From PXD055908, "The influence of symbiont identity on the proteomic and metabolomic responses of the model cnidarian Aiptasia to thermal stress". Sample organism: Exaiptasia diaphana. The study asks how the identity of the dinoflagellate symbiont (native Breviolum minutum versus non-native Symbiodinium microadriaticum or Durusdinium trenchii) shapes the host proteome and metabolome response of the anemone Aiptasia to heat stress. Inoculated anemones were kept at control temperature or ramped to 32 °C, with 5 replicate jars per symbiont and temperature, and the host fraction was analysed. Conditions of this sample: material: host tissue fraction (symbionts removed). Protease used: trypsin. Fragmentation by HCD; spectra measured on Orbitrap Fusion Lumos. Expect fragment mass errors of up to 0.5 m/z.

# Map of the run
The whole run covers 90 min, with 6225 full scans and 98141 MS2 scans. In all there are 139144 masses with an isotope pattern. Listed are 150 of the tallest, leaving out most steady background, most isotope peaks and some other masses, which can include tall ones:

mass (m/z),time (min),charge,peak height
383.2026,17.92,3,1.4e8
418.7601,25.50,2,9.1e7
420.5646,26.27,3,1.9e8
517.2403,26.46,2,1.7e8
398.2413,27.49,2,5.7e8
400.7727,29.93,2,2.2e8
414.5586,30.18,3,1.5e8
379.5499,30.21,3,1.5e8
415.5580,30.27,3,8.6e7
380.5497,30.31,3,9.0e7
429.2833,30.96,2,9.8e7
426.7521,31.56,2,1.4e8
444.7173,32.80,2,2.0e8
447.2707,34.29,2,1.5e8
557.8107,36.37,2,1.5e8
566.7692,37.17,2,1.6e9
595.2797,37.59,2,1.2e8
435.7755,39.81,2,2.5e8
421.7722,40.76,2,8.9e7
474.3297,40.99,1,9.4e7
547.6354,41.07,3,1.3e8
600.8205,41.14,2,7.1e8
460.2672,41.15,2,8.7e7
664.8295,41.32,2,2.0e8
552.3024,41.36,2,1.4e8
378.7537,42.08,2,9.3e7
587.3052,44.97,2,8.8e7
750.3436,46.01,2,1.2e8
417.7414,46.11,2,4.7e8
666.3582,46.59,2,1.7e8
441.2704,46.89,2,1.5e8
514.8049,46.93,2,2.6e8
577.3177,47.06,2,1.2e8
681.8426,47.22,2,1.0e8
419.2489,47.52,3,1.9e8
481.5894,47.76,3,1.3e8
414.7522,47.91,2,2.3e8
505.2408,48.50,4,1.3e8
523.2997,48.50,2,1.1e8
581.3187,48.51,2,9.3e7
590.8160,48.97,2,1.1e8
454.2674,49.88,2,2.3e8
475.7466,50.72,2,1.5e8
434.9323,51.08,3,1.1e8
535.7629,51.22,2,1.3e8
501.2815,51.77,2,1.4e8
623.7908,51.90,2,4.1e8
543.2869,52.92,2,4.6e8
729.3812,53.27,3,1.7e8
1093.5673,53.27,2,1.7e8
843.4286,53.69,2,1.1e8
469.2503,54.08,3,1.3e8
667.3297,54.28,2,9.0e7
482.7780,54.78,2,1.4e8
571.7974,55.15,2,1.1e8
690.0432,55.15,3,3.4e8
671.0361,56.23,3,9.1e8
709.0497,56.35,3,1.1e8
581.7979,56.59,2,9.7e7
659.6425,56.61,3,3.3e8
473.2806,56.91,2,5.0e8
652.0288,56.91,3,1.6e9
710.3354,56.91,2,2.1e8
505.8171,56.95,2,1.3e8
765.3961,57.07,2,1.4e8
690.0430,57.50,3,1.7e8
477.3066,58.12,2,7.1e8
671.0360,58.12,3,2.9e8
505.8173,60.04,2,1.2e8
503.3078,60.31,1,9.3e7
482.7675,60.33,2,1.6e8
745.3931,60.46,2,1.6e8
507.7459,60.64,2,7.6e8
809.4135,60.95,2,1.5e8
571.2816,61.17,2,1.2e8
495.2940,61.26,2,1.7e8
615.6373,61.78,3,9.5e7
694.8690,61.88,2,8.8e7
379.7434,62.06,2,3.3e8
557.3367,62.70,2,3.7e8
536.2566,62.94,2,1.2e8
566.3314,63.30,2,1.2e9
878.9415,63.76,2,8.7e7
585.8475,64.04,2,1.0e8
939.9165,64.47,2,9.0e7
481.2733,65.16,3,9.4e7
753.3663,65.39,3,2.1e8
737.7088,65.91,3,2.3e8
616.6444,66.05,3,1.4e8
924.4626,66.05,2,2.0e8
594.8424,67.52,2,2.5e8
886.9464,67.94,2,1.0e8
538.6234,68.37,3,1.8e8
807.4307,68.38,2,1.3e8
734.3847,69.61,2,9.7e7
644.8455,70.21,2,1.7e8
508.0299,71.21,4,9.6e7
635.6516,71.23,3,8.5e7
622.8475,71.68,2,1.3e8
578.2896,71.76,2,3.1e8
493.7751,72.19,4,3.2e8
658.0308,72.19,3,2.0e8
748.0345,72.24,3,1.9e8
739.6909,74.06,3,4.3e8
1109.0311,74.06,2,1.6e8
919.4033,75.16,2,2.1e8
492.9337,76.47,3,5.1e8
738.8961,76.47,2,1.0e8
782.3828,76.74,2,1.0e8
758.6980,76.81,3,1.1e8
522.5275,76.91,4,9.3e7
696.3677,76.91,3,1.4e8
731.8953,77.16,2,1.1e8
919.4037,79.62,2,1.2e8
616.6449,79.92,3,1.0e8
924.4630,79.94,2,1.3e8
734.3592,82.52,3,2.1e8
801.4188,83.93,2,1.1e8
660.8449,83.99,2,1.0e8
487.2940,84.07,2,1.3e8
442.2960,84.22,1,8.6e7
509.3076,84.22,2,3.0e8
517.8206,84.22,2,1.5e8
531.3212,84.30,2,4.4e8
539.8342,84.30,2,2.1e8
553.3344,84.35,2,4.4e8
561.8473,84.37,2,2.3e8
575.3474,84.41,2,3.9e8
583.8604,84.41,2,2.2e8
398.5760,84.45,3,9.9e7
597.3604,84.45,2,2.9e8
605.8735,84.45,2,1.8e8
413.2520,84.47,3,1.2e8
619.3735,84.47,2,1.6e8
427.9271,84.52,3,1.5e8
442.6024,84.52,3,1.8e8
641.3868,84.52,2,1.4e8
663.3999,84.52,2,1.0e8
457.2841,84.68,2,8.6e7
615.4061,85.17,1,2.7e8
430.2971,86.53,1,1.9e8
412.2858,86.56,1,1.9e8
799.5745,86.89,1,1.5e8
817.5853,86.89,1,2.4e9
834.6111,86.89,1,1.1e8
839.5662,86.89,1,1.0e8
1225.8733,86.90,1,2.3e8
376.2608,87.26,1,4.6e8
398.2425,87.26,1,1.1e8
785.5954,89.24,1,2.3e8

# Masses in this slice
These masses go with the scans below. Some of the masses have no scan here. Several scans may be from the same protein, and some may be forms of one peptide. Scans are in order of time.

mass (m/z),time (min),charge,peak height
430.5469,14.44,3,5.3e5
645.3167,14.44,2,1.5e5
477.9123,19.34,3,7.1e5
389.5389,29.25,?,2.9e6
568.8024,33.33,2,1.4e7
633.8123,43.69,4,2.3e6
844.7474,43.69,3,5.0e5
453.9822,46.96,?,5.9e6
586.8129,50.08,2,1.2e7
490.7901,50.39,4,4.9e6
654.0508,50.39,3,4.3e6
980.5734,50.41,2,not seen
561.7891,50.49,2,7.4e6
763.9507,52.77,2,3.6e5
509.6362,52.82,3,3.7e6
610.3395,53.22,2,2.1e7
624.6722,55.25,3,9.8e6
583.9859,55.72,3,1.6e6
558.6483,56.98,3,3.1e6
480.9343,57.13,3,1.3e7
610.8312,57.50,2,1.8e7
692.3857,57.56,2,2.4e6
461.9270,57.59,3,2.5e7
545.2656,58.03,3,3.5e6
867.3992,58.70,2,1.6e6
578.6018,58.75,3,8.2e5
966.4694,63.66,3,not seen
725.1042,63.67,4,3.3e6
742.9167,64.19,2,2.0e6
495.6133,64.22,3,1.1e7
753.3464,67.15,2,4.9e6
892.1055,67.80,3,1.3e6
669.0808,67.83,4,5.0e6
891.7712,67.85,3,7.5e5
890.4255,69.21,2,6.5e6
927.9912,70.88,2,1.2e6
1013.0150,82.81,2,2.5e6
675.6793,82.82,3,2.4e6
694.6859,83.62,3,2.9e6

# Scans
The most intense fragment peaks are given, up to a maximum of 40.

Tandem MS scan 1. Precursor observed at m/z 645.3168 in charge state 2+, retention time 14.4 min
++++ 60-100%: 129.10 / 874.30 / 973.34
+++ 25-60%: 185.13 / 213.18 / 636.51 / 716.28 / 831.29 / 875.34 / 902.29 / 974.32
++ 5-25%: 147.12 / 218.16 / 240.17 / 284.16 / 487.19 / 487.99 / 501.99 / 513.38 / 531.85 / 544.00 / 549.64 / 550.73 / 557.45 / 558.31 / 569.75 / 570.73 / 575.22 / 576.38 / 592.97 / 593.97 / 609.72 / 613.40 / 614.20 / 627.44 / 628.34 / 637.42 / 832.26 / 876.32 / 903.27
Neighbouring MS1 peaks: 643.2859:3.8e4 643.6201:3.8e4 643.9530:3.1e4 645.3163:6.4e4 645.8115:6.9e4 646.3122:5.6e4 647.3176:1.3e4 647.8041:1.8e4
Labelled peaks: y_1-H2O = 129.10, y_1 = 147.12, y_2 = 218.16, b_9^2 = 487.19, y_9^2 = 501.99, b_5 = 513.38, y_5 = 575.22, y_11^2 = 609.72, precursor-H2O^2 = 636.51, y_8 = 874.30, y_8 iso1 = 875.34, b_9 = 973.34, b_9 iso1 = 974.32
Putative peptide: ASEKPSDEEVAK [99%]
Source protein: Glycosyl hydrolase family 13 catalytic domain-containing protein (A0A913XXK1)

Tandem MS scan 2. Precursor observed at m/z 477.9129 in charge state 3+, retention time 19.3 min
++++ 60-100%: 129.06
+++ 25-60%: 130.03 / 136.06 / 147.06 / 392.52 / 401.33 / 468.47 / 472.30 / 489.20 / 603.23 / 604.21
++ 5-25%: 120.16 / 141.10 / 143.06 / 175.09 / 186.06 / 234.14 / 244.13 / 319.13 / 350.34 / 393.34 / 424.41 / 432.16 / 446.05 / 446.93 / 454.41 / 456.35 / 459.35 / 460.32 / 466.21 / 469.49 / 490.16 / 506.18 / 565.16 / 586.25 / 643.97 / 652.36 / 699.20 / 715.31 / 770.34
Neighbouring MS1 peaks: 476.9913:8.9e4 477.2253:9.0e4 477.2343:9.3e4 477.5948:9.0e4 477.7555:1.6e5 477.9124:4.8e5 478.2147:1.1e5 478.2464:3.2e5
Labelled peaks: y_1 = 175.09, b_2 = 244.13, y_3 = 319.13, y_4 = 432.16, y_5 = 489.20, y_5 iso1 = 490.16, y_6 = 603.23, y_12^2 = 652.36
Putative peptide: KDDKDNINGLSGR [99%]
Source protein: Glycosyl hydrolase family 13 catalytic domain-containing protein (A0A913XXK1)

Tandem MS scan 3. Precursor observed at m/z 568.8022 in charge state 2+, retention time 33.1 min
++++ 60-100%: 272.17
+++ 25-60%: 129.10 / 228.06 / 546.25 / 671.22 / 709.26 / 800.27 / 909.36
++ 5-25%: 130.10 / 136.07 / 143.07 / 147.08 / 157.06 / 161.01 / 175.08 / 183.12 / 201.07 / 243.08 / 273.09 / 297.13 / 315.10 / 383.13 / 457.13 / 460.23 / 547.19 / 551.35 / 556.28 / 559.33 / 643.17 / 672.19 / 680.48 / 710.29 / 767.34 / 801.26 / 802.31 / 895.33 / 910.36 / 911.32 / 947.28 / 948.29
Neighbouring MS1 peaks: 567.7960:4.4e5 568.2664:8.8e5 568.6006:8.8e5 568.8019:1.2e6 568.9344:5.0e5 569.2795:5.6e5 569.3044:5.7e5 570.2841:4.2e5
Labelled peaks: y_1-H2O = 129.10, immonium Y = 136.07, y_1 = 147.08, b_2 = 228.06, y_2-H2O = 243.08, b_3-H2O = 297.13, b_3 = 315.10, y_5 = 546.25, y_5 iso1 = 547.19, b_6-NH3 = 671.22, b_6-NH3 iso1 = 672.19, y_6 = 709.26, y_6 iso1 = 710.29, y_8 = 909.36, y_8 iso1 = 910.36
Putative peptide: LNSIYPSTNK [99%]
Source protein: Glycosyl hydrolase family 13 catalytic domain-containing protein (A0A913XXK1)

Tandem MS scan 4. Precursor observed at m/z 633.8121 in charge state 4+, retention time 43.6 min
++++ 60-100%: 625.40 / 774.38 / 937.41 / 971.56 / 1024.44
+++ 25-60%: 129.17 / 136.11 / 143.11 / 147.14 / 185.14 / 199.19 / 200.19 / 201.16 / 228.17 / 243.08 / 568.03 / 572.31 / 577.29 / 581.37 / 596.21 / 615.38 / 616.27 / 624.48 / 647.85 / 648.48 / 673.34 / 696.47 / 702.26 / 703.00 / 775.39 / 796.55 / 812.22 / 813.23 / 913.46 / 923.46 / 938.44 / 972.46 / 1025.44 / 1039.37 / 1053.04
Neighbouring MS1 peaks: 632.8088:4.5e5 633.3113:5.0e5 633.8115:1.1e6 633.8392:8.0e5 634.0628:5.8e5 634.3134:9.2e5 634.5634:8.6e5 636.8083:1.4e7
Labelled peaks: y_1-H2O = 129.17, immonium Y = 136.11, y_1 = 147.14, b_2 = 228.17, y_5 = 577.29, y_17^2 = 971.56, y_18^2 = 1053.04
Putative peptide: LNSIYPSTNKNNDIEDHTTIDK [90%]
Source protein: Glycosyl hydrolase family 13 catalytic domain-containing protein (A0A913XXK1)

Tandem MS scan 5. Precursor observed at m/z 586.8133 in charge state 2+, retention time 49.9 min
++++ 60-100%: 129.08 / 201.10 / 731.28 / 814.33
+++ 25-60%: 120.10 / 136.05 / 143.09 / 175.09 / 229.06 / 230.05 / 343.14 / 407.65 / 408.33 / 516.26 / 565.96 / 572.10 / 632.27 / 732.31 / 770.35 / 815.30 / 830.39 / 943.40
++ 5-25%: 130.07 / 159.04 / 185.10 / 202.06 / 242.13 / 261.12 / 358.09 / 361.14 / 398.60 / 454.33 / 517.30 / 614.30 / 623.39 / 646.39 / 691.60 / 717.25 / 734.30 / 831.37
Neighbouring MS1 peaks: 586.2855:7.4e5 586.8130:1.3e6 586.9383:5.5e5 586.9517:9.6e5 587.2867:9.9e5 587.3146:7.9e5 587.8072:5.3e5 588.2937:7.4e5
Labelled peaks: y_1-H2O = 129.08, b_2 = 230.05, y_2 = 261.12, b_3 = 343.14, y_5-H2O = 614.30, y_5 = 632.27, y_6 = 731.28, y_6 iso1 = 732.31, y_7 = 830.39, y_7 iso1 = 831.37, y_8 = 943.40
Putative peptide: NDLVVEELNK [99%]
Source protein: Glycosyl hydrolase family 13 catalytic domain-containing protein (A0A913XXK1)

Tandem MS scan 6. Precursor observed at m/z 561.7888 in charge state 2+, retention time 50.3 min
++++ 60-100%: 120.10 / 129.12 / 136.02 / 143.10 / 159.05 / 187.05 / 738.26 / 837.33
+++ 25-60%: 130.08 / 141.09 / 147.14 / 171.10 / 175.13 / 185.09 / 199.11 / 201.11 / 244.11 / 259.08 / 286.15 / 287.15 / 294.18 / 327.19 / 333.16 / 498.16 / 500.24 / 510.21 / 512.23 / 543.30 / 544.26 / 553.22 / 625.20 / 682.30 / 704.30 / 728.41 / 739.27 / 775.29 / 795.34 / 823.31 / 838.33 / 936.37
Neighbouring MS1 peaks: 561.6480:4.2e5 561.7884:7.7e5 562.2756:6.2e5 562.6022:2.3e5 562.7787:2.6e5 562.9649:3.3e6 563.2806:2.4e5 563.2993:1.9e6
Labelled peaks: immonium F = 120.10, y_1-H2O = 129.12, y_1 = 147.14, a_2 = 159.05, b_2 = 187.05, b_3 = 286.15, y_2 = 294.18, b_5 = 498.16, y_4 = 510.21, y_5 = 625.20, b_7-H2O = 682.30, y_6 = 738.26, y_6 iso1 = 739.27, y_7 = 837.33, y_7 iso1 = 838.33, y_8 = 936.37
Putative peptide: GEVVLDSEFK [99%]
Source protein: Glycosyl hydrolase family 13 catalytic domain-containing protein (A0A913XXK1)

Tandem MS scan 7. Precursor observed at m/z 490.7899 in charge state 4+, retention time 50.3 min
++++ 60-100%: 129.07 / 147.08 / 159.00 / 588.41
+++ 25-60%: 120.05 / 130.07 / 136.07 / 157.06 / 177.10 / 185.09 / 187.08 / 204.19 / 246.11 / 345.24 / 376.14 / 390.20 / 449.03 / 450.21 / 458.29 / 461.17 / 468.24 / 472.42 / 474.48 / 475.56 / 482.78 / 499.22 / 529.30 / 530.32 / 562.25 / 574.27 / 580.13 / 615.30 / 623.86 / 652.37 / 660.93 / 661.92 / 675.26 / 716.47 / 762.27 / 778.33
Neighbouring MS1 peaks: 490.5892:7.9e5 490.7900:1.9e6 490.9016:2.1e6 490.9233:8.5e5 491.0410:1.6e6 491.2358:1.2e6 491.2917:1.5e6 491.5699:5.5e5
Labelled peaks: y_1-H2O = 129.07, y_1 = 147.08, y_2 = 246.11, y_3 = 345.24, y_4 = 458.29, y_5 = 529.30, b_10^2 = 588.41, b_11^2 = 623.86, b_12^2 = 652.37, b_13^2 = 716.47
Putative peptide: IKDVNQLHLNAGQAIVVK [99%]
Source protein: Glycosyl hydrolase family 13 catalytic domain-containing protein (A0A913XXK1)

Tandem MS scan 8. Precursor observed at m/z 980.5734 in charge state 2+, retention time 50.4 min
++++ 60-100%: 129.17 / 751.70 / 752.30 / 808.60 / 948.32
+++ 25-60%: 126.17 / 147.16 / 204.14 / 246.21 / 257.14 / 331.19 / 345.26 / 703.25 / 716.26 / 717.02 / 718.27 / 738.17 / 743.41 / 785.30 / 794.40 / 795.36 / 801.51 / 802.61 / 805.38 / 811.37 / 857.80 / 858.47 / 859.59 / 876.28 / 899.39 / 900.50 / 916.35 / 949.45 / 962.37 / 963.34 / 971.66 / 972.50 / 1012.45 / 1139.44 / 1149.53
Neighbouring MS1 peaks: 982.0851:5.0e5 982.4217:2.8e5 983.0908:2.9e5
Same neutral mass as scan 7, at another charge and at about the same time. The peaks in common include scan 7's y_1, y_2 and y_3.
Labelled peaks: y_1 = 147.16, y_2 = 246.21, y_3 = 345.26, y_8 = 785.30, b_7-NH3 = 794.40, b_7-NH3 iso1 = 795.36, y_15^2 = 802.61, b_7 = 811.37, y_9 = 899.39, y_9 iso1 = 900.50, b_8 = 948.32, b_8 iso1 = 949.45, precursor-H2O^2 = 971.66, y_10 = 1012.45, y_11 = 1149.53
Putative peptide: IKDVNQLHLNAGQAIVVK [99%]
Source protein: Glycosyl hydrolase family 13 catalytic domain-containing protein (A0A913XXK1)

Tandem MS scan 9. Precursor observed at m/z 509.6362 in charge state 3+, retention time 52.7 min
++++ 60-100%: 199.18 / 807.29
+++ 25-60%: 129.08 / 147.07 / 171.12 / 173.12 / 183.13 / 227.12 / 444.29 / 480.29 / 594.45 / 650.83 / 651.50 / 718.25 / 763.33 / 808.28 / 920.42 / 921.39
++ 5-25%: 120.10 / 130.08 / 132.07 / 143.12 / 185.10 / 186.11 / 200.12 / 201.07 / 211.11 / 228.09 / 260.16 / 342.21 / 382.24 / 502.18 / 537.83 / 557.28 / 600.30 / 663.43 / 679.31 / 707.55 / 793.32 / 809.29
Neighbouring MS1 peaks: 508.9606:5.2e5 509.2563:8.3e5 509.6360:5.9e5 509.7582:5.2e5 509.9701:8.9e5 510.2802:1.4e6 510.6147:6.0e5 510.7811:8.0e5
Labelled peaks: y_1-H2O = 129.08, y_1 = 147.07, a_2 = 199.18, y_2-NH3 = 201.07, b_2 = 227.12, y_9^2 = 480.29, y_10^2 = 537.83, y_11^2 = 594.45, y_12^2 = 650.83, b_6-H2O = 663.43, y_13^2 = 707.55, y_7 = 718.25
Putative peptide: LLILDLKGNSNQAK [99%]
Source protein: Glycosyl hydrolase family 13 catalytic domain-containing protein (A0A913XXK1)

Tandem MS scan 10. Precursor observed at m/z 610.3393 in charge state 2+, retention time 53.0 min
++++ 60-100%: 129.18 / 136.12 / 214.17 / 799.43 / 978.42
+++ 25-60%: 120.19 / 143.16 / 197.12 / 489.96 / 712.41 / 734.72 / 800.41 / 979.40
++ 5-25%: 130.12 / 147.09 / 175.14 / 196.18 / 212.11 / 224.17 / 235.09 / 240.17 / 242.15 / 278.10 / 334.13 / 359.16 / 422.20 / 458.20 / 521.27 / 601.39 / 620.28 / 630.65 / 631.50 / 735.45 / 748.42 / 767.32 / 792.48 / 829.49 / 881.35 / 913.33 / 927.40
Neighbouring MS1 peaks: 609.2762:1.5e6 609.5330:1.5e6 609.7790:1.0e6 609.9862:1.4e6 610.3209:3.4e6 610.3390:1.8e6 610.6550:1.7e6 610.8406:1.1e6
Labelled peaks: immonium F = 120.19, y_1 = 147.09, a_2 = 214.17, b_2-H2O = 224.17, b_2 = 242.15, y_4 = 422.20, y_9^2 = 489.96, y_5 = 521.27, precursor-H2O^2 = 601.39, y_6 = 620.28, y_7 = 767.32, y_8 = 881.35, y_9 = 978.42, y_9 iso1 = 979.40
Putative peptide: QIPNFVVSTSK [99%]
Source protein: Glycosyl hydrolase family 13 catalytic domain-containing protein (A0A913XXK1)

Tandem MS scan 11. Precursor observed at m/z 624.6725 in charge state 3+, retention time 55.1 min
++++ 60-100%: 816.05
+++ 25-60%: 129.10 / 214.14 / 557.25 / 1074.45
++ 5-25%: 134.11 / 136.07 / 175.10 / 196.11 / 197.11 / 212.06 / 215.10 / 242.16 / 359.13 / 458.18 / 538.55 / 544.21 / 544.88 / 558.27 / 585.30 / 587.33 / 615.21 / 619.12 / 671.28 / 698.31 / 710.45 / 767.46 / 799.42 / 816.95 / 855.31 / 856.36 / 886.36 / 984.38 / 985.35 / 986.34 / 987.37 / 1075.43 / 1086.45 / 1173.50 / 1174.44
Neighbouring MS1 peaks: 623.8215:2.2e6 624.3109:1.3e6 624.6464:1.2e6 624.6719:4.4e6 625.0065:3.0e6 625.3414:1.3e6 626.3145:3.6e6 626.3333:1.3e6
Relative to scan 10, this peptide measures about 652.33 Da heavier. Recurring here: that scan's b_2. Shifted by that mass, divided by the ion's charge: that scan's y_1 to 799.42 (y_7 here), y_4 to 1074.45 (y_10 here), y_5 to 1173.50 (y_11 here), y_9^2 to 816.05 (y_15^2 here).
Labelled peaks: y_1 = 175.10, a_2 = 214.14, b_2 = 242.16, y_10^3 = 359.13, y_5 = 557.25, y_5 iso1 = 558.27, y_11^2 = 587.33, y_6 = 671.28, b_13-NH3^2 or b_13-H2O^2 = 698.31, y_13^2 = 710.45, y_14^2 = 767.46, y_7 = 799.42, y_15^2 = 816.05, y_8 = 886.36, y_9 = 987.37, y_10 = 1074.45, y_10 iso1 = 1075.43, y_11 = 1173.50, y_11 iso1 = 1174.44
Putative peptide: QIPNFVVSTSKNPVADR [99%]
Source protein: Glycosyl hydrolase family 13 catalytic domain-containing protein (A0A913XXK1)

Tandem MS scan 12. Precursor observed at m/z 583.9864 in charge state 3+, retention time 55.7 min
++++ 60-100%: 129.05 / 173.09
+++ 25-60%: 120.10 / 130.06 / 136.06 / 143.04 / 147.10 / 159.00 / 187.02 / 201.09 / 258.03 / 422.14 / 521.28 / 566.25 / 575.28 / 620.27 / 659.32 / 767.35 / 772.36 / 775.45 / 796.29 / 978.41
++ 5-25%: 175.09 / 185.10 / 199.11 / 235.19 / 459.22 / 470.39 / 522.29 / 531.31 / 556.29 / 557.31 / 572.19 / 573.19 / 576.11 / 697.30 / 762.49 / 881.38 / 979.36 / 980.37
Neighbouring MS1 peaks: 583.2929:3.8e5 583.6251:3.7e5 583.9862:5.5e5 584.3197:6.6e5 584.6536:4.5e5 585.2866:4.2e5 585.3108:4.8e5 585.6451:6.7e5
Relative to scan 10, this peptide measures about 530.27 Da heavier. Shared peaks include scan 10's y_1, y_4, y_5, y_6, y_7, y_8 and y_9. Moved by the same mass: that scan's b_2 to 772.36 (b_7 here).
Labelled peaks: immonium F = 120.10, y_1-H2O = 129.05, y_1 = 147.10, a_2 = 173.09, b_2 = 201.09, y_4 = 422.14, y_5 = 521.28, b_5 = 531.31, b_10^2 = 566.25, y_6 = 620.27, b_6 = 659.32, y_7 = 767.35, b_7 = 772.36, y_14^2 = 775.45, y_8 = 881.38, y_9 = 978.41, y_9 iso1 = 979.36
Putative peptide: SLSDKQIPNFVVSTSK [99%]
Source protein: Glycosyl hydrolase family 13 catalytic domain-containing protein (A0A913XXK1)

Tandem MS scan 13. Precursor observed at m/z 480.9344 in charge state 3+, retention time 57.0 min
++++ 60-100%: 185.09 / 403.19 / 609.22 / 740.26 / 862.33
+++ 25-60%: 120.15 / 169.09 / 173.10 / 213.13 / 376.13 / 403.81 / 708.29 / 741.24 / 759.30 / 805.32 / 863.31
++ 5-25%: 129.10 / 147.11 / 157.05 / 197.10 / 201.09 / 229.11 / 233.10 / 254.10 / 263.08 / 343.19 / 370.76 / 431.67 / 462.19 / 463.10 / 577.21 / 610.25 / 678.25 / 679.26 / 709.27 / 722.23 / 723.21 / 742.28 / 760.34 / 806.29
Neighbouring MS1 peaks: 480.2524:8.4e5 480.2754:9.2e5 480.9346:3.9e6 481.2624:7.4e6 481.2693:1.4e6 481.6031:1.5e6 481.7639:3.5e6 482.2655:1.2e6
Labelled peaks: immonium F = 120.15, y_1-H2O = 129.10, y_1 = 147.11, a_2 = 185.09, b_2 = 213.13, y_6^2 = 370.76, y_6 = 740.26, y_6 iso1 = 741.24
Putative peptide: IVLDFIPNH[Carbamidomethyl]TSK [35%]
Source protein: Glycosyl hydrolase family 13 catalytic domain-containing protein (A0A913XXK1), if the peptide is right

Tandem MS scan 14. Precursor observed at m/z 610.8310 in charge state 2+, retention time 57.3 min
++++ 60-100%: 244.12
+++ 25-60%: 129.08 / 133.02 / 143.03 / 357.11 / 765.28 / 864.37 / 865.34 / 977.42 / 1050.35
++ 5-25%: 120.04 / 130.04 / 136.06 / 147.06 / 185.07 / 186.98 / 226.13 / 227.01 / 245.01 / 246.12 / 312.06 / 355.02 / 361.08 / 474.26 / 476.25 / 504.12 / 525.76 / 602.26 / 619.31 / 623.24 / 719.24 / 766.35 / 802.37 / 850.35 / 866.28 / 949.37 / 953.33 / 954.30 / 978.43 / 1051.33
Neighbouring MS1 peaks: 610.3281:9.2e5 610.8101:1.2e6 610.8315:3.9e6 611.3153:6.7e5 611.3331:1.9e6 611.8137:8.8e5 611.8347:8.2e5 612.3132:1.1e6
Labelled peaks: y_1-H2O = 129.08, immonium Y = 136.06, y_1 = 147.06, b_2-H2O = 226.13, b_2-NH3 = 227.01, b_2 = 244.12, y_2 = 246.12, b_3 = 357.11, y_3 = 361.08, y_4 = 474.26, y_5 = 602.26, b_5 = 619.31, a_6 = 719.24, y_6 = 765.28, y_6 iso1 = 766.35, y_7 = 864.37, y_7 iso1 = 865.34, y_8 = 977.42, y_8 iso1 = 978.43
Putative peptide: DQIVYQIDVK [99%]
Source protein: Glycosyl hydrolase family 13 catalytic domain-containing protein (A0A913XXK1)

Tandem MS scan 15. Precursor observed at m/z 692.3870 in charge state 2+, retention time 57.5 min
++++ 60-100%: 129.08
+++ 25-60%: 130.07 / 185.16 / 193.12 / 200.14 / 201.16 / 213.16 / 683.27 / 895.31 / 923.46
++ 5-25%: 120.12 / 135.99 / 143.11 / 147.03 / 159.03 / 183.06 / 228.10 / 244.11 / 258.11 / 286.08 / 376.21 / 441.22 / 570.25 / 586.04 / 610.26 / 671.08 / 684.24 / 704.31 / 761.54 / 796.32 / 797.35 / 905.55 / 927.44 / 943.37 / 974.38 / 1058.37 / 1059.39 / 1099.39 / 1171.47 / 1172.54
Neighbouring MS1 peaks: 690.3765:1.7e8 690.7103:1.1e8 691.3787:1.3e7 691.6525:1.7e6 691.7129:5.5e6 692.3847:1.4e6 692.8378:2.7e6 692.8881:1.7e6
Labelled peaks: immonium F = 120.12, y_1-H2O = 129.08, y_1 = 147.03, a_2 = 185.16, b_2 = 213.16, b_4 = 441.22, b_5-H2O = 570.25, y_5 = 586.04, y_7 = 796.32, b_8-NH3 = 895.31, y_8 = 943.37, y_9 = 1058.37, y_9 iso1 = 1059.39, y_10 = 1171.47, y_10 iso1 = 1172.54
Putative peptide: IVLDFIPNHTSK [99%]
Source protein: Glycosyl hydrolase family 13 catalytic domain-containing protein (A0A913XXK1)

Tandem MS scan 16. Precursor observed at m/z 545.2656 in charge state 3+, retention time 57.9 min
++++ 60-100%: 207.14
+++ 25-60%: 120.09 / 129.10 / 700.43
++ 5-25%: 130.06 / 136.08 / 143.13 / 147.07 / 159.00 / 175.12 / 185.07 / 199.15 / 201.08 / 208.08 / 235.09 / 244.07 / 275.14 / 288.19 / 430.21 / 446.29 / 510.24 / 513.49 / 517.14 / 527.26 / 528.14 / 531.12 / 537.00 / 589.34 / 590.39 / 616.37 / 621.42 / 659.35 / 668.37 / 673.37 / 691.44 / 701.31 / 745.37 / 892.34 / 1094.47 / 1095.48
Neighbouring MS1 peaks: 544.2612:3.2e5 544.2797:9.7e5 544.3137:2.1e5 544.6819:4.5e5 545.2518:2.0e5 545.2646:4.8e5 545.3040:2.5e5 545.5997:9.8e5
Labelled peaks: immonium F = 120.09, y_1-H2O = 129.10, y_1 = 147.07, a_2 = 207.14, b_2 = 235.09, y_2 = 275.14, y_5 = 616.37, y_10^2 = 621.42, y_12-H2O^2 = 691.44, y_12^2 = 700.43, y_6 = 745.37, y_7 = 892.34, y_9 = 1094.47, y_9 iso1 = 1095.48
Putative peptide: SFGTM[Oxidation]SDFEELVKK [99%]
Source protein: Glycosyl hydrolase family 13 catalytic domain-containing protein (A0A913XXK1)

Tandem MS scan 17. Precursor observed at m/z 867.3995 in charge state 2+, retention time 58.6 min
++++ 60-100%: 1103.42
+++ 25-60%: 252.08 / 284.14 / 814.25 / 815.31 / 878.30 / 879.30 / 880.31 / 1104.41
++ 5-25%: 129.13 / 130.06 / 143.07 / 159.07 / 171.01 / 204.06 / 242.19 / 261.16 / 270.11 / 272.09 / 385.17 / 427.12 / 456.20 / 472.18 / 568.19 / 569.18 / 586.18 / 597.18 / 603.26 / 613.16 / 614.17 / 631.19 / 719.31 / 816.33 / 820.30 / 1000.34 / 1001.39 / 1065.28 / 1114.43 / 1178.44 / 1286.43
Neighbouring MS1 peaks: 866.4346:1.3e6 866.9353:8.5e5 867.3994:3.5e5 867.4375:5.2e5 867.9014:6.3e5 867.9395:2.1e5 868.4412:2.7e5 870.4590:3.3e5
Labelled peaks: y_1-H2O = 129.13, immonium W = 159.07, y_2 = 261.16, b_4-H2O = 427.12, a_5 = 603.26, b_5-H2O = 613.16, b_5-NH3 = 614.17, b_5 = 631.19, y_7 = 719.31, b_7 = 815.31, b_7 iso1 = 816.33, y_8 = 820.30, y_11 = 1103.42, y_11 iso1 = 1104.41
Putative peptide: ESNNWPSVTGGSAWNK [90%]
Source protein: Glycosyl hydrolase family 13 catalytic domain-containing protein (A0A913XXK1)

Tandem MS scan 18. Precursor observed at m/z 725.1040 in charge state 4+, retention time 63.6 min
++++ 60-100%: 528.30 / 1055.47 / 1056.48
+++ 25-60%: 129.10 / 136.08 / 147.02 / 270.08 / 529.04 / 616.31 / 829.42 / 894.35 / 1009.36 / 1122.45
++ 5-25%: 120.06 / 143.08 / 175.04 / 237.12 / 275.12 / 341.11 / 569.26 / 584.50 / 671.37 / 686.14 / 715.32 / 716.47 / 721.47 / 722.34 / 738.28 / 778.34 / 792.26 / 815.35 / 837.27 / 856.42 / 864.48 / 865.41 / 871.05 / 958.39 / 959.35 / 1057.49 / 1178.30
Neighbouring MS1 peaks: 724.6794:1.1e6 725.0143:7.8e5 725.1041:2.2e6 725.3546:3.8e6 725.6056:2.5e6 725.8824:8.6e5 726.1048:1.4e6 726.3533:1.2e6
Labelled peaks: immonium F = 120.06, y_1-H2O = 129.10, immonium Y = 136.08, y_1 = 147.02, b_2 = 175.04, b_3-H2O = 270.08, y_2 = 275.12, y_9^2 = 528.30, y_5 = 616.31, y_6 = 715.32, y_7 = 829.42, y_21^3 = 837.27, b_15-H2O^2 = 856.42, y_22^3 = 871.05, y_8 = 958.39, y_9 = 1055.47, y_9 iso1 = 1056.48
Putative peptide: SSLTYDM[Oxidation]TEHGQTFDLPENVELVKK [90%]
Source protein: Glycosyl hydrolase family 13 catalytic domain-containing protein (A0A913XXK1)

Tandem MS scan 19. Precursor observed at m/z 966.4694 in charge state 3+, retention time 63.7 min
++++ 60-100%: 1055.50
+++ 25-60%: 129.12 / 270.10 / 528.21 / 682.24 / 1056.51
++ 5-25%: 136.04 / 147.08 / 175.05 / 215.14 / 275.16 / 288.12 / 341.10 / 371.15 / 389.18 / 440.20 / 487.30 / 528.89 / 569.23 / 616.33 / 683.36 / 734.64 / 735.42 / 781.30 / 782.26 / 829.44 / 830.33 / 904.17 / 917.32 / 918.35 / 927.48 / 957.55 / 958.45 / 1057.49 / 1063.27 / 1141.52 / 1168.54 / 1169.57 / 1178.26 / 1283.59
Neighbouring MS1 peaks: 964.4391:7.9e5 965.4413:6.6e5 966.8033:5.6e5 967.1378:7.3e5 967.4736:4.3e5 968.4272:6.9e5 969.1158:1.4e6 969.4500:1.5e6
Same neutral mass as scan 18, in a different charge state and at about the same time. Shared peaks include that scan's b_2, y_1, y_2, y_5, y_7, y_8, y_9 and y_9^2.
Labelled peaks: y_1-H2O = 129.12, immonium Y = 136.04, y_1 = 147.08, b_2 = 175.05, b_3-H2O = 270.10, y_2 = 275.16, b_3 = 288.12, b_4-H2O = 371.15, b_4 = 389.18, y_4 = 487.30, y_9^2 = 528.21, y_5 = 616.33, b_13^2 = 734.64, y_7 = 829.44, y_16^2 = 927.48, y_8 = 958.45, y_9 = 1055.50, y_9 iso1 = 1056.51, b_20^2 = 1141.52, y_10 = 1168.54, y_10 iso1 = 1169.57, y_11 = 1283.59
Putative peptide: SSLTYDM[Oxidation]TEHGQTFDLPENVELVKK [99%]
Source protein: Glycosyl hydrolase family 13 catalytic domain-containing protein (A0A913XXK1)

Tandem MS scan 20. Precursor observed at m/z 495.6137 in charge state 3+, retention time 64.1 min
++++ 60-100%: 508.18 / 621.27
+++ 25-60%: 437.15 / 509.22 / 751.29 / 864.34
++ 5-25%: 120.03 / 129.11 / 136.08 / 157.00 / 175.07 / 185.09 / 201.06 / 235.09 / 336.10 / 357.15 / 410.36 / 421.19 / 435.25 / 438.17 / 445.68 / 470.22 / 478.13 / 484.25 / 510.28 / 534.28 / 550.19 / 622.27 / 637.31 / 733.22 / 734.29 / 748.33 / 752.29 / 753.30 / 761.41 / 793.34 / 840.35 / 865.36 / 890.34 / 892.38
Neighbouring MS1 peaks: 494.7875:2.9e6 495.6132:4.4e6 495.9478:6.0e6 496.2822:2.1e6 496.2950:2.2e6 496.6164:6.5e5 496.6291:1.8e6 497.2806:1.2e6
Labelled peaks: immonium Y = 136.08, y_1-H2O = 157.00, y_1 = 175.07, b_3 = 336.10, b_4 = 435.25, y_3 = 437.15, y_3 iso1 = 438.17, y_4 = 508.18, y_4 iso1 = 509.22, b_5 = 550.19, y_5 = 621.27, y_5 iso1 = 622.27, b_6 = 637.31, b_7-H2O = 733.22, b_7 = 751.29, b_7 iso1 = 752.29, b_8 = 864.34, b_8 iso1 = 865.36
Putative peptide: VVHVDSNILAYVR [99%]
Source protein: Glycosyl hydrolase family 13 catalytic domain-containing protein (A0A913XXK1)

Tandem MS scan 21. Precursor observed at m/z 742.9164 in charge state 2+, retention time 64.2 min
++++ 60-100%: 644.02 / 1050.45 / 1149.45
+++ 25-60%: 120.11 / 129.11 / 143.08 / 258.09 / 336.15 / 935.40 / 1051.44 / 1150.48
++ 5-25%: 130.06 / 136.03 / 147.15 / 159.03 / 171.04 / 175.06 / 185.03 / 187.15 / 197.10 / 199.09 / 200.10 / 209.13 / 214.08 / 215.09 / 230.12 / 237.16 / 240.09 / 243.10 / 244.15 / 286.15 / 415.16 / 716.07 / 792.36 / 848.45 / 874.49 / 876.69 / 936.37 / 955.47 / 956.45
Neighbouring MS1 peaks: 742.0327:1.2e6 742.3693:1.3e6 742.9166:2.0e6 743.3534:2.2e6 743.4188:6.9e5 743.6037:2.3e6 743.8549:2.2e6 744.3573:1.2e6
Labelled peaks: immonium Y = 136.03, a_2 = 171.04, y_1 = 175.06, b_2 = 199.09, b_3 = 336.15, y_11^2 = 644.02, y_7 = 848.45, y_8 = 935.40, y_8 iso1 = 936.37, y_9 = 1050.45, y_9 iso1 = 1051.44, y_10 = 1149.45, y_10 iso1 = 1150.48
Putative peptide: VVHVDSNILAYVR [99%]
Source protein: Glycosyl hydrolase family 13 catalytic domain-containing protein (A0A913XXK1)

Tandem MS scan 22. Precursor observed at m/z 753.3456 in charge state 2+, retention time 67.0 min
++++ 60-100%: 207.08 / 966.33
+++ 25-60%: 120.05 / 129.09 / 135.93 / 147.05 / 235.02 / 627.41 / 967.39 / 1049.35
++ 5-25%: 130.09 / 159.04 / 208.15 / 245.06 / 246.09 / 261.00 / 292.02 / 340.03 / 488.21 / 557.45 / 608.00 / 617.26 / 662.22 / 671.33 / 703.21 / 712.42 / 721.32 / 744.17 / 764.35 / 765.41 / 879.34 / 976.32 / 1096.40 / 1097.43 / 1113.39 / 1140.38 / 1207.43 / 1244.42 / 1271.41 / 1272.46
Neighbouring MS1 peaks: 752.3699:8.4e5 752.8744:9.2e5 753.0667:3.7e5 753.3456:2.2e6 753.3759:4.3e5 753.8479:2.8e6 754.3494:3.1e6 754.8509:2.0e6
Compared with scan 16, the neutral mass is about 128.10 Da lighter. Recurring here: that scan's b_2 and y_1. Shifted by that mass, divided by the ion's charge: scan 16's y_5 to 488.21 (y_4 here), y_6 to 617.26 (y_5 here), y_7 to 764.35 (y_6 here), y_9 to 966.33 (y_8 here), y_10^2 to 557.45 (y_9^2 here).
Labelled peaks: immonium F = 120.05, y_1-H2O = 129.09, y_1 = 147.05, a_2 = 207.08, b_2 = 235.02, y_2 = 246.09, b_3 = 292.02, y_4 = 488.21, y_9^2 = 557.45, y_10^2 = 608.00, y_5 = 617.26, y_11-H2O^2 or b_6 = 627.41, precursor-H2O^2 = 744.17, y_6 = 764.35, y_7 = 879.34, y_8 = 966.33, y_8 iso1 = 967.39, y_9-NH3 = 1096.40, y_9-NH3 iso1 = 1097.43, y_9 = 1113.39, y_11 = 1271.41
Putative peptide: SFGTM[Oxidation]SDFEELVK [99%]
Source protein: Glycosyl hydrolase family 13 catalytic domain-containing protein (A0A913XXK1)

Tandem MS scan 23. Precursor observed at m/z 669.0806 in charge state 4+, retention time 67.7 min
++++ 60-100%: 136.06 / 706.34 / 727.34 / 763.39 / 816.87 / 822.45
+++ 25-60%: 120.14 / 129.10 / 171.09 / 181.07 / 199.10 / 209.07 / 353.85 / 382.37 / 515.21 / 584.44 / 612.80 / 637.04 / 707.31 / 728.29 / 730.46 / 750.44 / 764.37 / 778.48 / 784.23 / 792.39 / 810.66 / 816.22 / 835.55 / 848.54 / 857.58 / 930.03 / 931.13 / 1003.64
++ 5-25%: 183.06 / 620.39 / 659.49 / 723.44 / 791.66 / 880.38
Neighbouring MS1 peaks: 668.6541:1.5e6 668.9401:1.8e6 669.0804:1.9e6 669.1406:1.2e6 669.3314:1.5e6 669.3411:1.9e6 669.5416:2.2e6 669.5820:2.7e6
Labelled peaks: immonium F = 120.14, immonium Y = 136.06, a_2 = 199.10, b_2-H2O = 209.07, y_4 = 515.21, y_15^3 = 620.39, y_11^2 = 659.49, y_12^2 = 723.44, y_6 = 727.34, y_6 iso1 = 728.29, y_18^3 = 750.44, y_19^3 = 784.23, y_13^2 = 792.39, y_20-H2O^3 = 810.66, b_13^2 = 816.87, y_14^2 = 848.54, y_15^2 = 930.03, y_16^2 = 1003.64
Putative peptide: EPPTNEFYLHQFEEGKPDLNLR [99%]
Source protein: Glycosyl hydrolase family 13 catalytic domain-containing protein (A0A913XXK1)

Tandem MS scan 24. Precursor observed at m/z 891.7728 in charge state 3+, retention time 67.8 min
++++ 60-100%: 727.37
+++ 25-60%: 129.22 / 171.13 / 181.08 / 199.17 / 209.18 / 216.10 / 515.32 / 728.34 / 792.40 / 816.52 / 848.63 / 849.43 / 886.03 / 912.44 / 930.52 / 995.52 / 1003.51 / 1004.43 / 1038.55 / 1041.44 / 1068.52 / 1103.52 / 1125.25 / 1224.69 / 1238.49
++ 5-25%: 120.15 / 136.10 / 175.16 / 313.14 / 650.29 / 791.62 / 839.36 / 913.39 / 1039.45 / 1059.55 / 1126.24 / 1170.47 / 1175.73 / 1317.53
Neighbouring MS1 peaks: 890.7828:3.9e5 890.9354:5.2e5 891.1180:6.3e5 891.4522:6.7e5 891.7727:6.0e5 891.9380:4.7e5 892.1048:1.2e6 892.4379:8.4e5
The same neutral mass as scan 23, in a different charge state and at about the same time. Shared peaks include scan 23's y_4, y_6, y_13^2, y_14^2 and y_16^2.
Labelled peaks: immonium F = 120.15, immonium Y = 136.10, y_1 = 175.16, a_2 = 199.17, y_4 = 515.32, b_6-H2O or y_11-H2O^2 = 650.29, y_6 = 727.37, y_6 iso1 = 728.34, y_13^2 = 792.40, y_20^3 or b_13^2 = 816.52, y_14-H2O^2 = 839.36, y_14^2 = 848.63, precursor-H2O^3 = 886.03, y_8 = 912.44, y_8 iso1 = 913.39, y_16^2 = 1003.51, y_9 = 1041.44, y_17^2 = 1068.52, y_18^2 = 1125.25, y_10 = 1170.47, y_19^2 = 1175.73, y_11 = 1317.53
Putative peptide: EPPTNEFYLHQFEEGKPDLNLR [99%]
Source protein: Glycosyl hydrolase family 13 catalytic domain-containing protein (A0A913XXK1)

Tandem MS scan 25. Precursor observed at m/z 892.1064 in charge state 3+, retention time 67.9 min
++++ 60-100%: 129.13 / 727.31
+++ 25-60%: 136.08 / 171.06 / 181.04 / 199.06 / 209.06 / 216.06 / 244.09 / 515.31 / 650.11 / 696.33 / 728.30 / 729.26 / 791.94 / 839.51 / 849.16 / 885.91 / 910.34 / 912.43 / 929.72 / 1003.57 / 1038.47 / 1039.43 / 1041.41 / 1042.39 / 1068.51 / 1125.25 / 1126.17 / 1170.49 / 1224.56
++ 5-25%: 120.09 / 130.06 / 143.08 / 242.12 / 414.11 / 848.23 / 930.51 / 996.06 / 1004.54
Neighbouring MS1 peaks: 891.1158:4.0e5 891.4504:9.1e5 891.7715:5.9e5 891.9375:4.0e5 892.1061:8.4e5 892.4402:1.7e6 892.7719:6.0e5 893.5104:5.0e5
Labelled peaks: immonium F = 120.09, immonium Y = 136.08, a_2 = 199.06, b_2-H2O = 209.06, y_4 = 515.31, y_6 = 727.31, y_6 iso1 = 728.30, y_13^2 = 791.94, y_14-H2O^2 = 839.51, y_14^2 = 848.23, precursor-H2O^3 = 885.91, b_15^2 = 910.34, y_8 = 912.43, y_15^2 = 929.72, y_16^2 = 1003.57, y_9 = 1041.41, y_17^2 = 1068.51, y_18^2 = 1125.25, y_10 = 1170.49, y_20^2 = 1224.56
Putative peptide: EPPTNEFYLHQFEEGKPDLNLR via the M+1 peak [99%]
Source protein: Glycosyl hydrolase family 13 catalytic domain-containing protein (A0A913XXK1)

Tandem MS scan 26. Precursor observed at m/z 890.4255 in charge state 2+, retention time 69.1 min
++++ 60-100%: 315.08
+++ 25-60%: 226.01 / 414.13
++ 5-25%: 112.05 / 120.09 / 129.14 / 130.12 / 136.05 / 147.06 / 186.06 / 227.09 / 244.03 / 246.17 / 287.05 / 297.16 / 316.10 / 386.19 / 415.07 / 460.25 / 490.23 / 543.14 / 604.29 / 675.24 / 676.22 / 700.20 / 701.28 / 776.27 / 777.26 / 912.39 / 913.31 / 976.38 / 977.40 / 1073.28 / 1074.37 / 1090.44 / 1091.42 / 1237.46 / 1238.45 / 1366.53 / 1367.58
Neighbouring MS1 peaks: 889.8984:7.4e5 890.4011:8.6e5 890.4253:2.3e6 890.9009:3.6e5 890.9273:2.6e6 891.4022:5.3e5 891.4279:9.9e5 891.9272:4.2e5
Labelled peaks: immonium F = 120.09, y_1 = 147.06, b_2-H2O = 226.01, b_2 = 244.03, y_2 = 246.17, a_3 = 287.05, b_3-H2O = 297.16, b_3 = 315.08, a_4 = 386.19, b_4 = 414.13, b_4 iso1 = 415.07, y_4 = 490.23, b_5 = 543.14, y_5 = 604.29, y_6 = 675.24, y_6 iso1 = 676.22, y_7 = 776.27, y_7 iso1 = 777.26, y_9 = 976.38, y_9 iso1 = 977.40, y_10-NH3 = 1073.28, y_10-NH3 iso1 = 1074.37, y_10 = 1090.44, y_10 iso1 = 1091.42, y_11 = 1237.46, y_11 iso1 = 1238.45, y_12 = 1366.53, y_12 iso1 = 1367.58
Putative peptide: [Acetyl]-SNAVEFNSLTANDEVK [99%]
Source protein: Glycosyl hydrolase family 13 catalytic domain-containing protein (A0A913XXK1)

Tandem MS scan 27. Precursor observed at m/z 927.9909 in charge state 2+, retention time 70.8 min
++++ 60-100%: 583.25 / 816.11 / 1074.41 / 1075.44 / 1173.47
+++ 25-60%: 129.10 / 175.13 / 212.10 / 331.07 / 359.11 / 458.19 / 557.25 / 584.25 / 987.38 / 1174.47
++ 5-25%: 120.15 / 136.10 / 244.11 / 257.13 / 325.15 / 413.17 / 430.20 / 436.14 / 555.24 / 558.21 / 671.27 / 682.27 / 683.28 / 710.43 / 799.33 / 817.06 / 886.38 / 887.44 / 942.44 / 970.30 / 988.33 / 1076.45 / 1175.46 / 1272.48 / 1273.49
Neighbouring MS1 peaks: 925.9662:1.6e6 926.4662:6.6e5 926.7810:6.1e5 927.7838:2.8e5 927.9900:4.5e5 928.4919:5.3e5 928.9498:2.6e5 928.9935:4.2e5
Compared with scan 11, this peptide measures about 17.03 Da lighter. The peaks in common include scan 11's y_6, y_7, y_8, y_9, y_10, y_11, y_13^2 and y_15^2.
Labelled peaks: immonium F = 120.15, y_1 = 175.13, b_4 = 436.14, a_5 = 555.24, y_5 = 557.25, b_5 = 583.25, b_5 iso1 = 584.25, y_6 = 671.27, b_6 = 682.27, y_13^2 = 710.43, y_7 = 799.33, y_15^2 = 816.11, y_8 = 886.38, y_8 iso1 = 887.44, y_9 = 987.38, y_9 iso1 = 988.33, y_10 = 1074.41, y_10 iso1 = 1075.44, y_11 = 1173.47, y_11 iso1 = 1174.47, y_12 = 1272.48, y_12 iso1 = 1273.49
Putative peptide: [Gln->pyro-Glu]-QIPNFVVSTSKNPVADR [99%]
Source protein: Glycosyl hydrolase family 13 catalytic domain-containing protein (A0A913XXK1)

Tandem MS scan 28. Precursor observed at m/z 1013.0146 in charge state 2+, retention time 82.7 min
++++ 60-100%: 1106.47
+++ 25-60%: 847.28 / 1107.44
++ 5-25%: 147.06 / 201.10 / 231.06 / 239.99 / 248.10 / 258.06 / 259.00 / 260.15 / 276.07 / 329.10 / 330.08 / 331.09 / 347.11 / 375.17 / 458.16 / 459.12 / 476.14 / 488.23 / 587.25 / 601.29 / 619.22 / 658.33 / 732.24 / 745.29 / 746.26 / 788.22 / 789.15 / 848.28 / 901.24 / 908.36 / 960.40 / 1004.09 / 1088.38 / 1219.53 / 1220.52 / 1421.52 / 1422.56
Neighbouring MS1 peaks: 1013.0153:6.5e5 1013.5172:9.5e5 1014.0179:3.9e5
Labelled peaks: y_1 = 147.06, a_2 = 248.10, b_2-H2O = 258.06, y_2 = 260.15, b_2 = 276.07, b_3-H2O = 329.10, b_3-NH3 = 330.08, b_3 = 347.11, y_3 = 375.17, b_4-H2O = 458.16, b_4-NH3 = 459.12, b_4 = 476.14, y_4 = 488.23, b_5-NH3 = 587.25, y_5 = 601.29, y_6 = 658.33, y_7 = 745.29, y_7 iso1 = 746.26, b_7-H2O = 788.22, b_8-H2O = 901.24, y_8 = 908.36, precursor-H2O^2 = 1004.09, y_10 = 1106.47, y_10 iso1 = 1107.44, y_11 = 1219.53, y_11 iso1 = 1220.52
Putative peptide: QFAEQSDIPTYSGLLDLK [99%]
Source protein: Glycosyl hydrolase family 13 catalytic domain-containing protein (A0A913XXK1)

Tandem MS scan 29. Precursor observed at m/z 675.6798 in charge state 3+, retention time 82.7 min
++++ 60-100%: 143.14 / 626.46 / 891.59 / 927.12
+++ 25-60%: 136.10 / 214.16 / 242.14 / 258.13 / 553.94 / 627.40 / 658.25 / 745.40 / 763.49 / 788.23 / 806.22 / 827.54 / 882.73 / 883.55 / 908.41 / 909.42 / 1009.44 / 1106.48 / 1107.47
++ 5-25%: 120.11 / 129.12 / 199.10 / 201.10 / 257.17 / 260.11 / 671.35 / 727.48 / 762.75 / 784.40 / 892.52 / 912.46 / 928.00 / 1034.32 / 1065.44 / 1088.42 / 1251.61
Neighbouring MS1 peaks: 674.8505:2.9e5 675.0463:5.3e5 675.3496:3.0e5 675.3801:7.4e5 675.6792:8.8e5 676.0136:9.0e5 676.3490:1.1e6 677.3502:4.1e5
Same neutral mass as scan 28, at another charge and at about the same time. Recurring here: scan 28's y_2, y_6, y_7, y_8 and y_10.
Labelled peaks: immonium F = 120.11, immonium Y = 136.10, y_2-H2O = 242.14, y_2 = 260.11, y_10^2 = 553.94, y_6 = 658.25, y_7 = 745.40, b_7-H2O = 788.23, b_7 = 806.22, y_8 = 908.41, y_9 = 1009.44, y_10 = 1106.48, y_10 iso1 = 1107.47
Putative peptide: QFAEQSDIPTYSGLLDLK [90%]
Source protein: Glycosyl hydrolase family 13 catalytic domain-containing protein (A0A913XXK1)

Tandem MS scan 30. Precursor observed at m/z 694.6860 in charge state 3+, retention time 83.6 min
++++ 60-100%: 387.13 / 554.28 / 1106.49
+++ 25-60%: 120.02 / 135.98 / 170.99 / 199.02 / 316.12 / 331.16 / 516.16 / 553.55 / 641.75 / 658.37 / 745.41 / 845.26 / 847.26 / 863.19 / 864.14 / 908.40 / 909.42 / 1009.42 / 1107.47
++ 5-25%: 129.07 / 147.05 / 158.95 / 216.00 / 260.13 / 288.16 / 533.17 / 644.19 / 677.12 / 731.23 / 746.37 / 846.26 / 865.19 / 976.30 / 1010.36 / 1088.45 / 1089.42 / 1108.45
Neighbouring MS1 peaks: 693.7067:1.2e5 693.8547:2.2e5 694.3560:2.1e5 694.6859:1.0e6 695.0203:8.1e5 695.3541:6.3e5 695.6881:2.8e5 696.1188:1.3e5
Labelled peaks: immonium F = 120.02, y_1-H2O = 129.07, immonium Y = 135.98, y_1 = 147.05, y_2 = 260.13, b_5^2 = 331.16, b_4-NH3 = 516.16, b_4 = 533.17, y_10^2 = 554.28, b_5-NH3 = 644.19, y_6 = 658.37, b_6-NH3 = 731.23, y_7 = 745.41, y_7 iso1 = 746.37, b_7-H2O or b_15-H2O^2 = 845.26, b_7 = 863.19, y_8 = 908.40, y_8 iso1 = 909.42, b_8 = 976.30, y_9 = 1009.42, y_9 iso1 = 1010.36, y_10 = 1106.49, y_10 iso1 = 1107.47
Putative peptide: [Carbamidomethyl]-QFAEQSDIPTYSGLLDLK [30%]
Source protein: Glycosyl hydrolase family 13 catalytic domain-containing protein (A0A913XXK1), if the peptide is right

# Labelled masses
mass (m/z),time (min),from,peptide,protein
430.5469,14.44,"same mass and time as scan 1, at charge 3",ASEKPSDEEVAK,Glycosyl hydrolase family 13 catalytic domain-containing protein (A0A913XXK1)
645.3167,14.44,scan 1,ASEKPSDEEVAK,Glycosyl hydrolase family 13 catalytic domain-containing protein (A0A913XXK1)
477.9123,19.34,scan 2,KDDKDNINGLSGR,Glycosyl hydrolase family 13 catalytic domain-containing protein (A0A913XXK1)
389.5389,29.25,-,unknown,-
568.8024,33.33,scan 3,LNSIYPSTNK,Glycosyl hydrolase family 13 catalytic domain-containing protein (A0A913XXK1)
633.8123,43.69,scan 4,LNSIYPSTNKNNDIEDHTTIDK,Glycosyl hydrolase family 13 catalytic domain-containing protein (A0A913XXK1)
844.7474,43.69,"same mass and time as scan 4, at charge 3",LNSIYPSTNKNNDIEDHTTIDK,Glycosyl hydrolase family 13 catalytic domain-containing protein (A0A913XXK1)
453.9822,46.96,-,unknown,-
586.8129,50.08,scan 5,NDLVVEELNK,Glycosyl hydrolase family 13 catalytic domain-containing protein (A0A913XXK1)
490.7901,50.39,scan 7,IKDVNQLHLNAGQAIVVK,Glycosyl hydrolase family 13 catalytic domain-containing protein (A0A913XXK1)
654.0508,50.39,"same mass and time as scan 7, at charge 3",IKDVNQLHLNAGQAIVVK,Glycosyl hydrolase family 13 catalytic domain-containing protein (A0A913XXK1)
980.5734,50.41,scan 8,IKDVNQLHLNAGQAIVVK,Glycosyl hydrolase family 13 catalytic domain-containing protein (A0A913XXK1)
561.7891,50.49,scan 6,GEVVLDSEFK,Glycosyl hydrolase family 13 catalytic domain-containing protein (A0A913XXK1)
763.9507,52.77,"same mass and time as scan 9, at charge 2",LLILDLKGNSNQAK,Glycosyl hydrolase family 13 catalytic domain-containing protein (A0A913XXK1)
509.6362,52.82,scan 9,LLILDLKGNSNQAK,Glycosyl hydrolase family 13 catalytic domain-containing protein (A0A913XXK1)
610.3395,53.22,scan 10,QIPNFVVSTSK,Glycosyl hydrolase family 13 catalytic domain-containing protein (A0A913XXK1)
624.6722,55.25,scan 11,QIPNFVVSTSKNPVADR,Glycosyl hydrolase family 13 catalytic domain-containing protein (A0A913XXK1)
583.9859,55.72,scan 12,SLSDKQIPNFVVSTSK,Glycosyl hydrolase family 13 catalytic domain-containing protein (A0A913XXK1)
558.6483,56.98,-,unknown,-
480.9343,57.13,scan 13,IVLDFIPNH[Carbamidomethyl]TSK (only a guess),"Glycosyl hydrolase family 13 catalytic domain-containing protein (A0A913XXK1), if the peptide is right"
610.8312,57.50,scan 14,DQIVYQIDVK,Glycosyl hydrolase family 13 catalytic domain-containing protein (A0A913XXK1)
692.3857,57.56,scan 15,IVLDFIPNHTSK,Glycosyl hydrolase family 13 catalytic domain-containing protein (A0A913XXK1)
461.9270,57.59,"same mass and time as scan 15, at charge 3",IVLDFIPNHTSK,Glycosyl hydrolase family 13 catalytic domain-containing protein (A0A913XXK1)
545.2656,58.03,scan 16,SFGTM[Oxidation]SDFEELVKK,Glycosyl hydrolase family 13 catalytic domain-containing protein (A0A913XXK1)
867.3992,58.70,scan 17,ESNNWPSVTGGSAWNK,Glycosyl hydrolase family 13 catalytic domain-containing protein (A0A913XXK1)
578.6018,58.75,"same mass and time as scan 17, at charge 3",ESNNWPSVTGGSAWNK,Glycosyl hydrolase family 13 catalytic domain-containing protein (A0A913XXK1)
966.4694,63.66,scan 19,SSLTYDM[Oxidation]TEHGQTFDLPENVELVKK,Glycosyl hydrolase family 13 catalytic domain-containing protein (A0A913XXK1)
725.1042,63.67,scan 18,SSLTYDM[Oxidation]TEHGQTFDLPENVELVKK,Glycosyl hydrolase family 13 catalytic domain-containing protein (A0A913XXK1)
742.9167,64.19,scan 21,VVHVDSNILAYVR,Glycosyl hydrolase family 13 catalytic domain-containing protein (A0A913XXK1)
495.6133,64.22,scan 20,VVHVDSNILAYVR,Glycosyl hydrolase family 13 catalytic domain-containing protein (A0A913XXK1)
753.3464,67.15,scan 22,SFGTM[Oxidation]SDFEELVK,Glycosyl hydrolase family 13 catalytic domain-containing protein (A0A913XXK1)
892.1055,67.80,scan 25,EPPTNEFYLHQFEEGKPDLNLR via the M+1 peak,Glycosyl hydrolase family 13 catalytic domain-containing protein (A0A913XXK1)
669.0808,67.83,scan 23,EPPTNEFYLHQFEEGKPDLNLR,Glycosyl hydrolase family 13 catalytic domain-containing protein (A0A913XXK1)
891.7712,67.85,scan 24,EPPTNEFYLHQFEEGKPDLNLR,Glycosyl hydrolase family 13 catalytic domain-containing protein (A0A913XXK1)
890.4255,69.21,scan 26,[Acetyl]-SNAVEFNSLTANDEVK,Glycosyl hydrolase family 13 catalytic domain-containing protein (A0A913XXK1)
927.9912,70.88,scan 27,[Gln->pyro-Glu]-QIPNFVVSTSKNPVADR,Glycosyl hydrolase family 13 catalytic domain-containing protein (A0A913XXK1)
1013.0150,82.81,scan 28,QFAEQSDIPTYSGLLDLK,Glycosyl hydrolase family 13 catalytic domain-containing protein (A0A913XXK1)
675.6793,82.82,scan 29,QFAEQSDIPTYSGLLDLK,Glycosyl hydrolase family 13 catalytic domain-containing protein (A0A913XXK1)
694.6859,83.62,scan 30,[Carbamidomethyl]-QFAEQSDIPTYSGLLDLK (only a guess),"Glycosyl hydrolase family 13 catalytic domain-containing protein (A0A913XXK1), if the peptide is right"

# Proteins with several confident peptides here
- Scans 1, 2, 3, 4, 5, 6, 7, 8, 9, 10, 11, 12, 14, 15, 16, 17, 18, 19, 20, 21, 22, 23, 24, 25, 26, 27, 28 and 29: 21 peptides of Glycosyl hydrolase family 13 catalytic domain-containing protein (A0A913XXK1). These scans cover residues 2-17, 26-37, 84-93, 115-150, 158-169, 194-241, 280-304, 317-348, 367-388, 460-472, 485-507 and 512-529 of its 539 residues. Scans 13 and 30 may belong here too.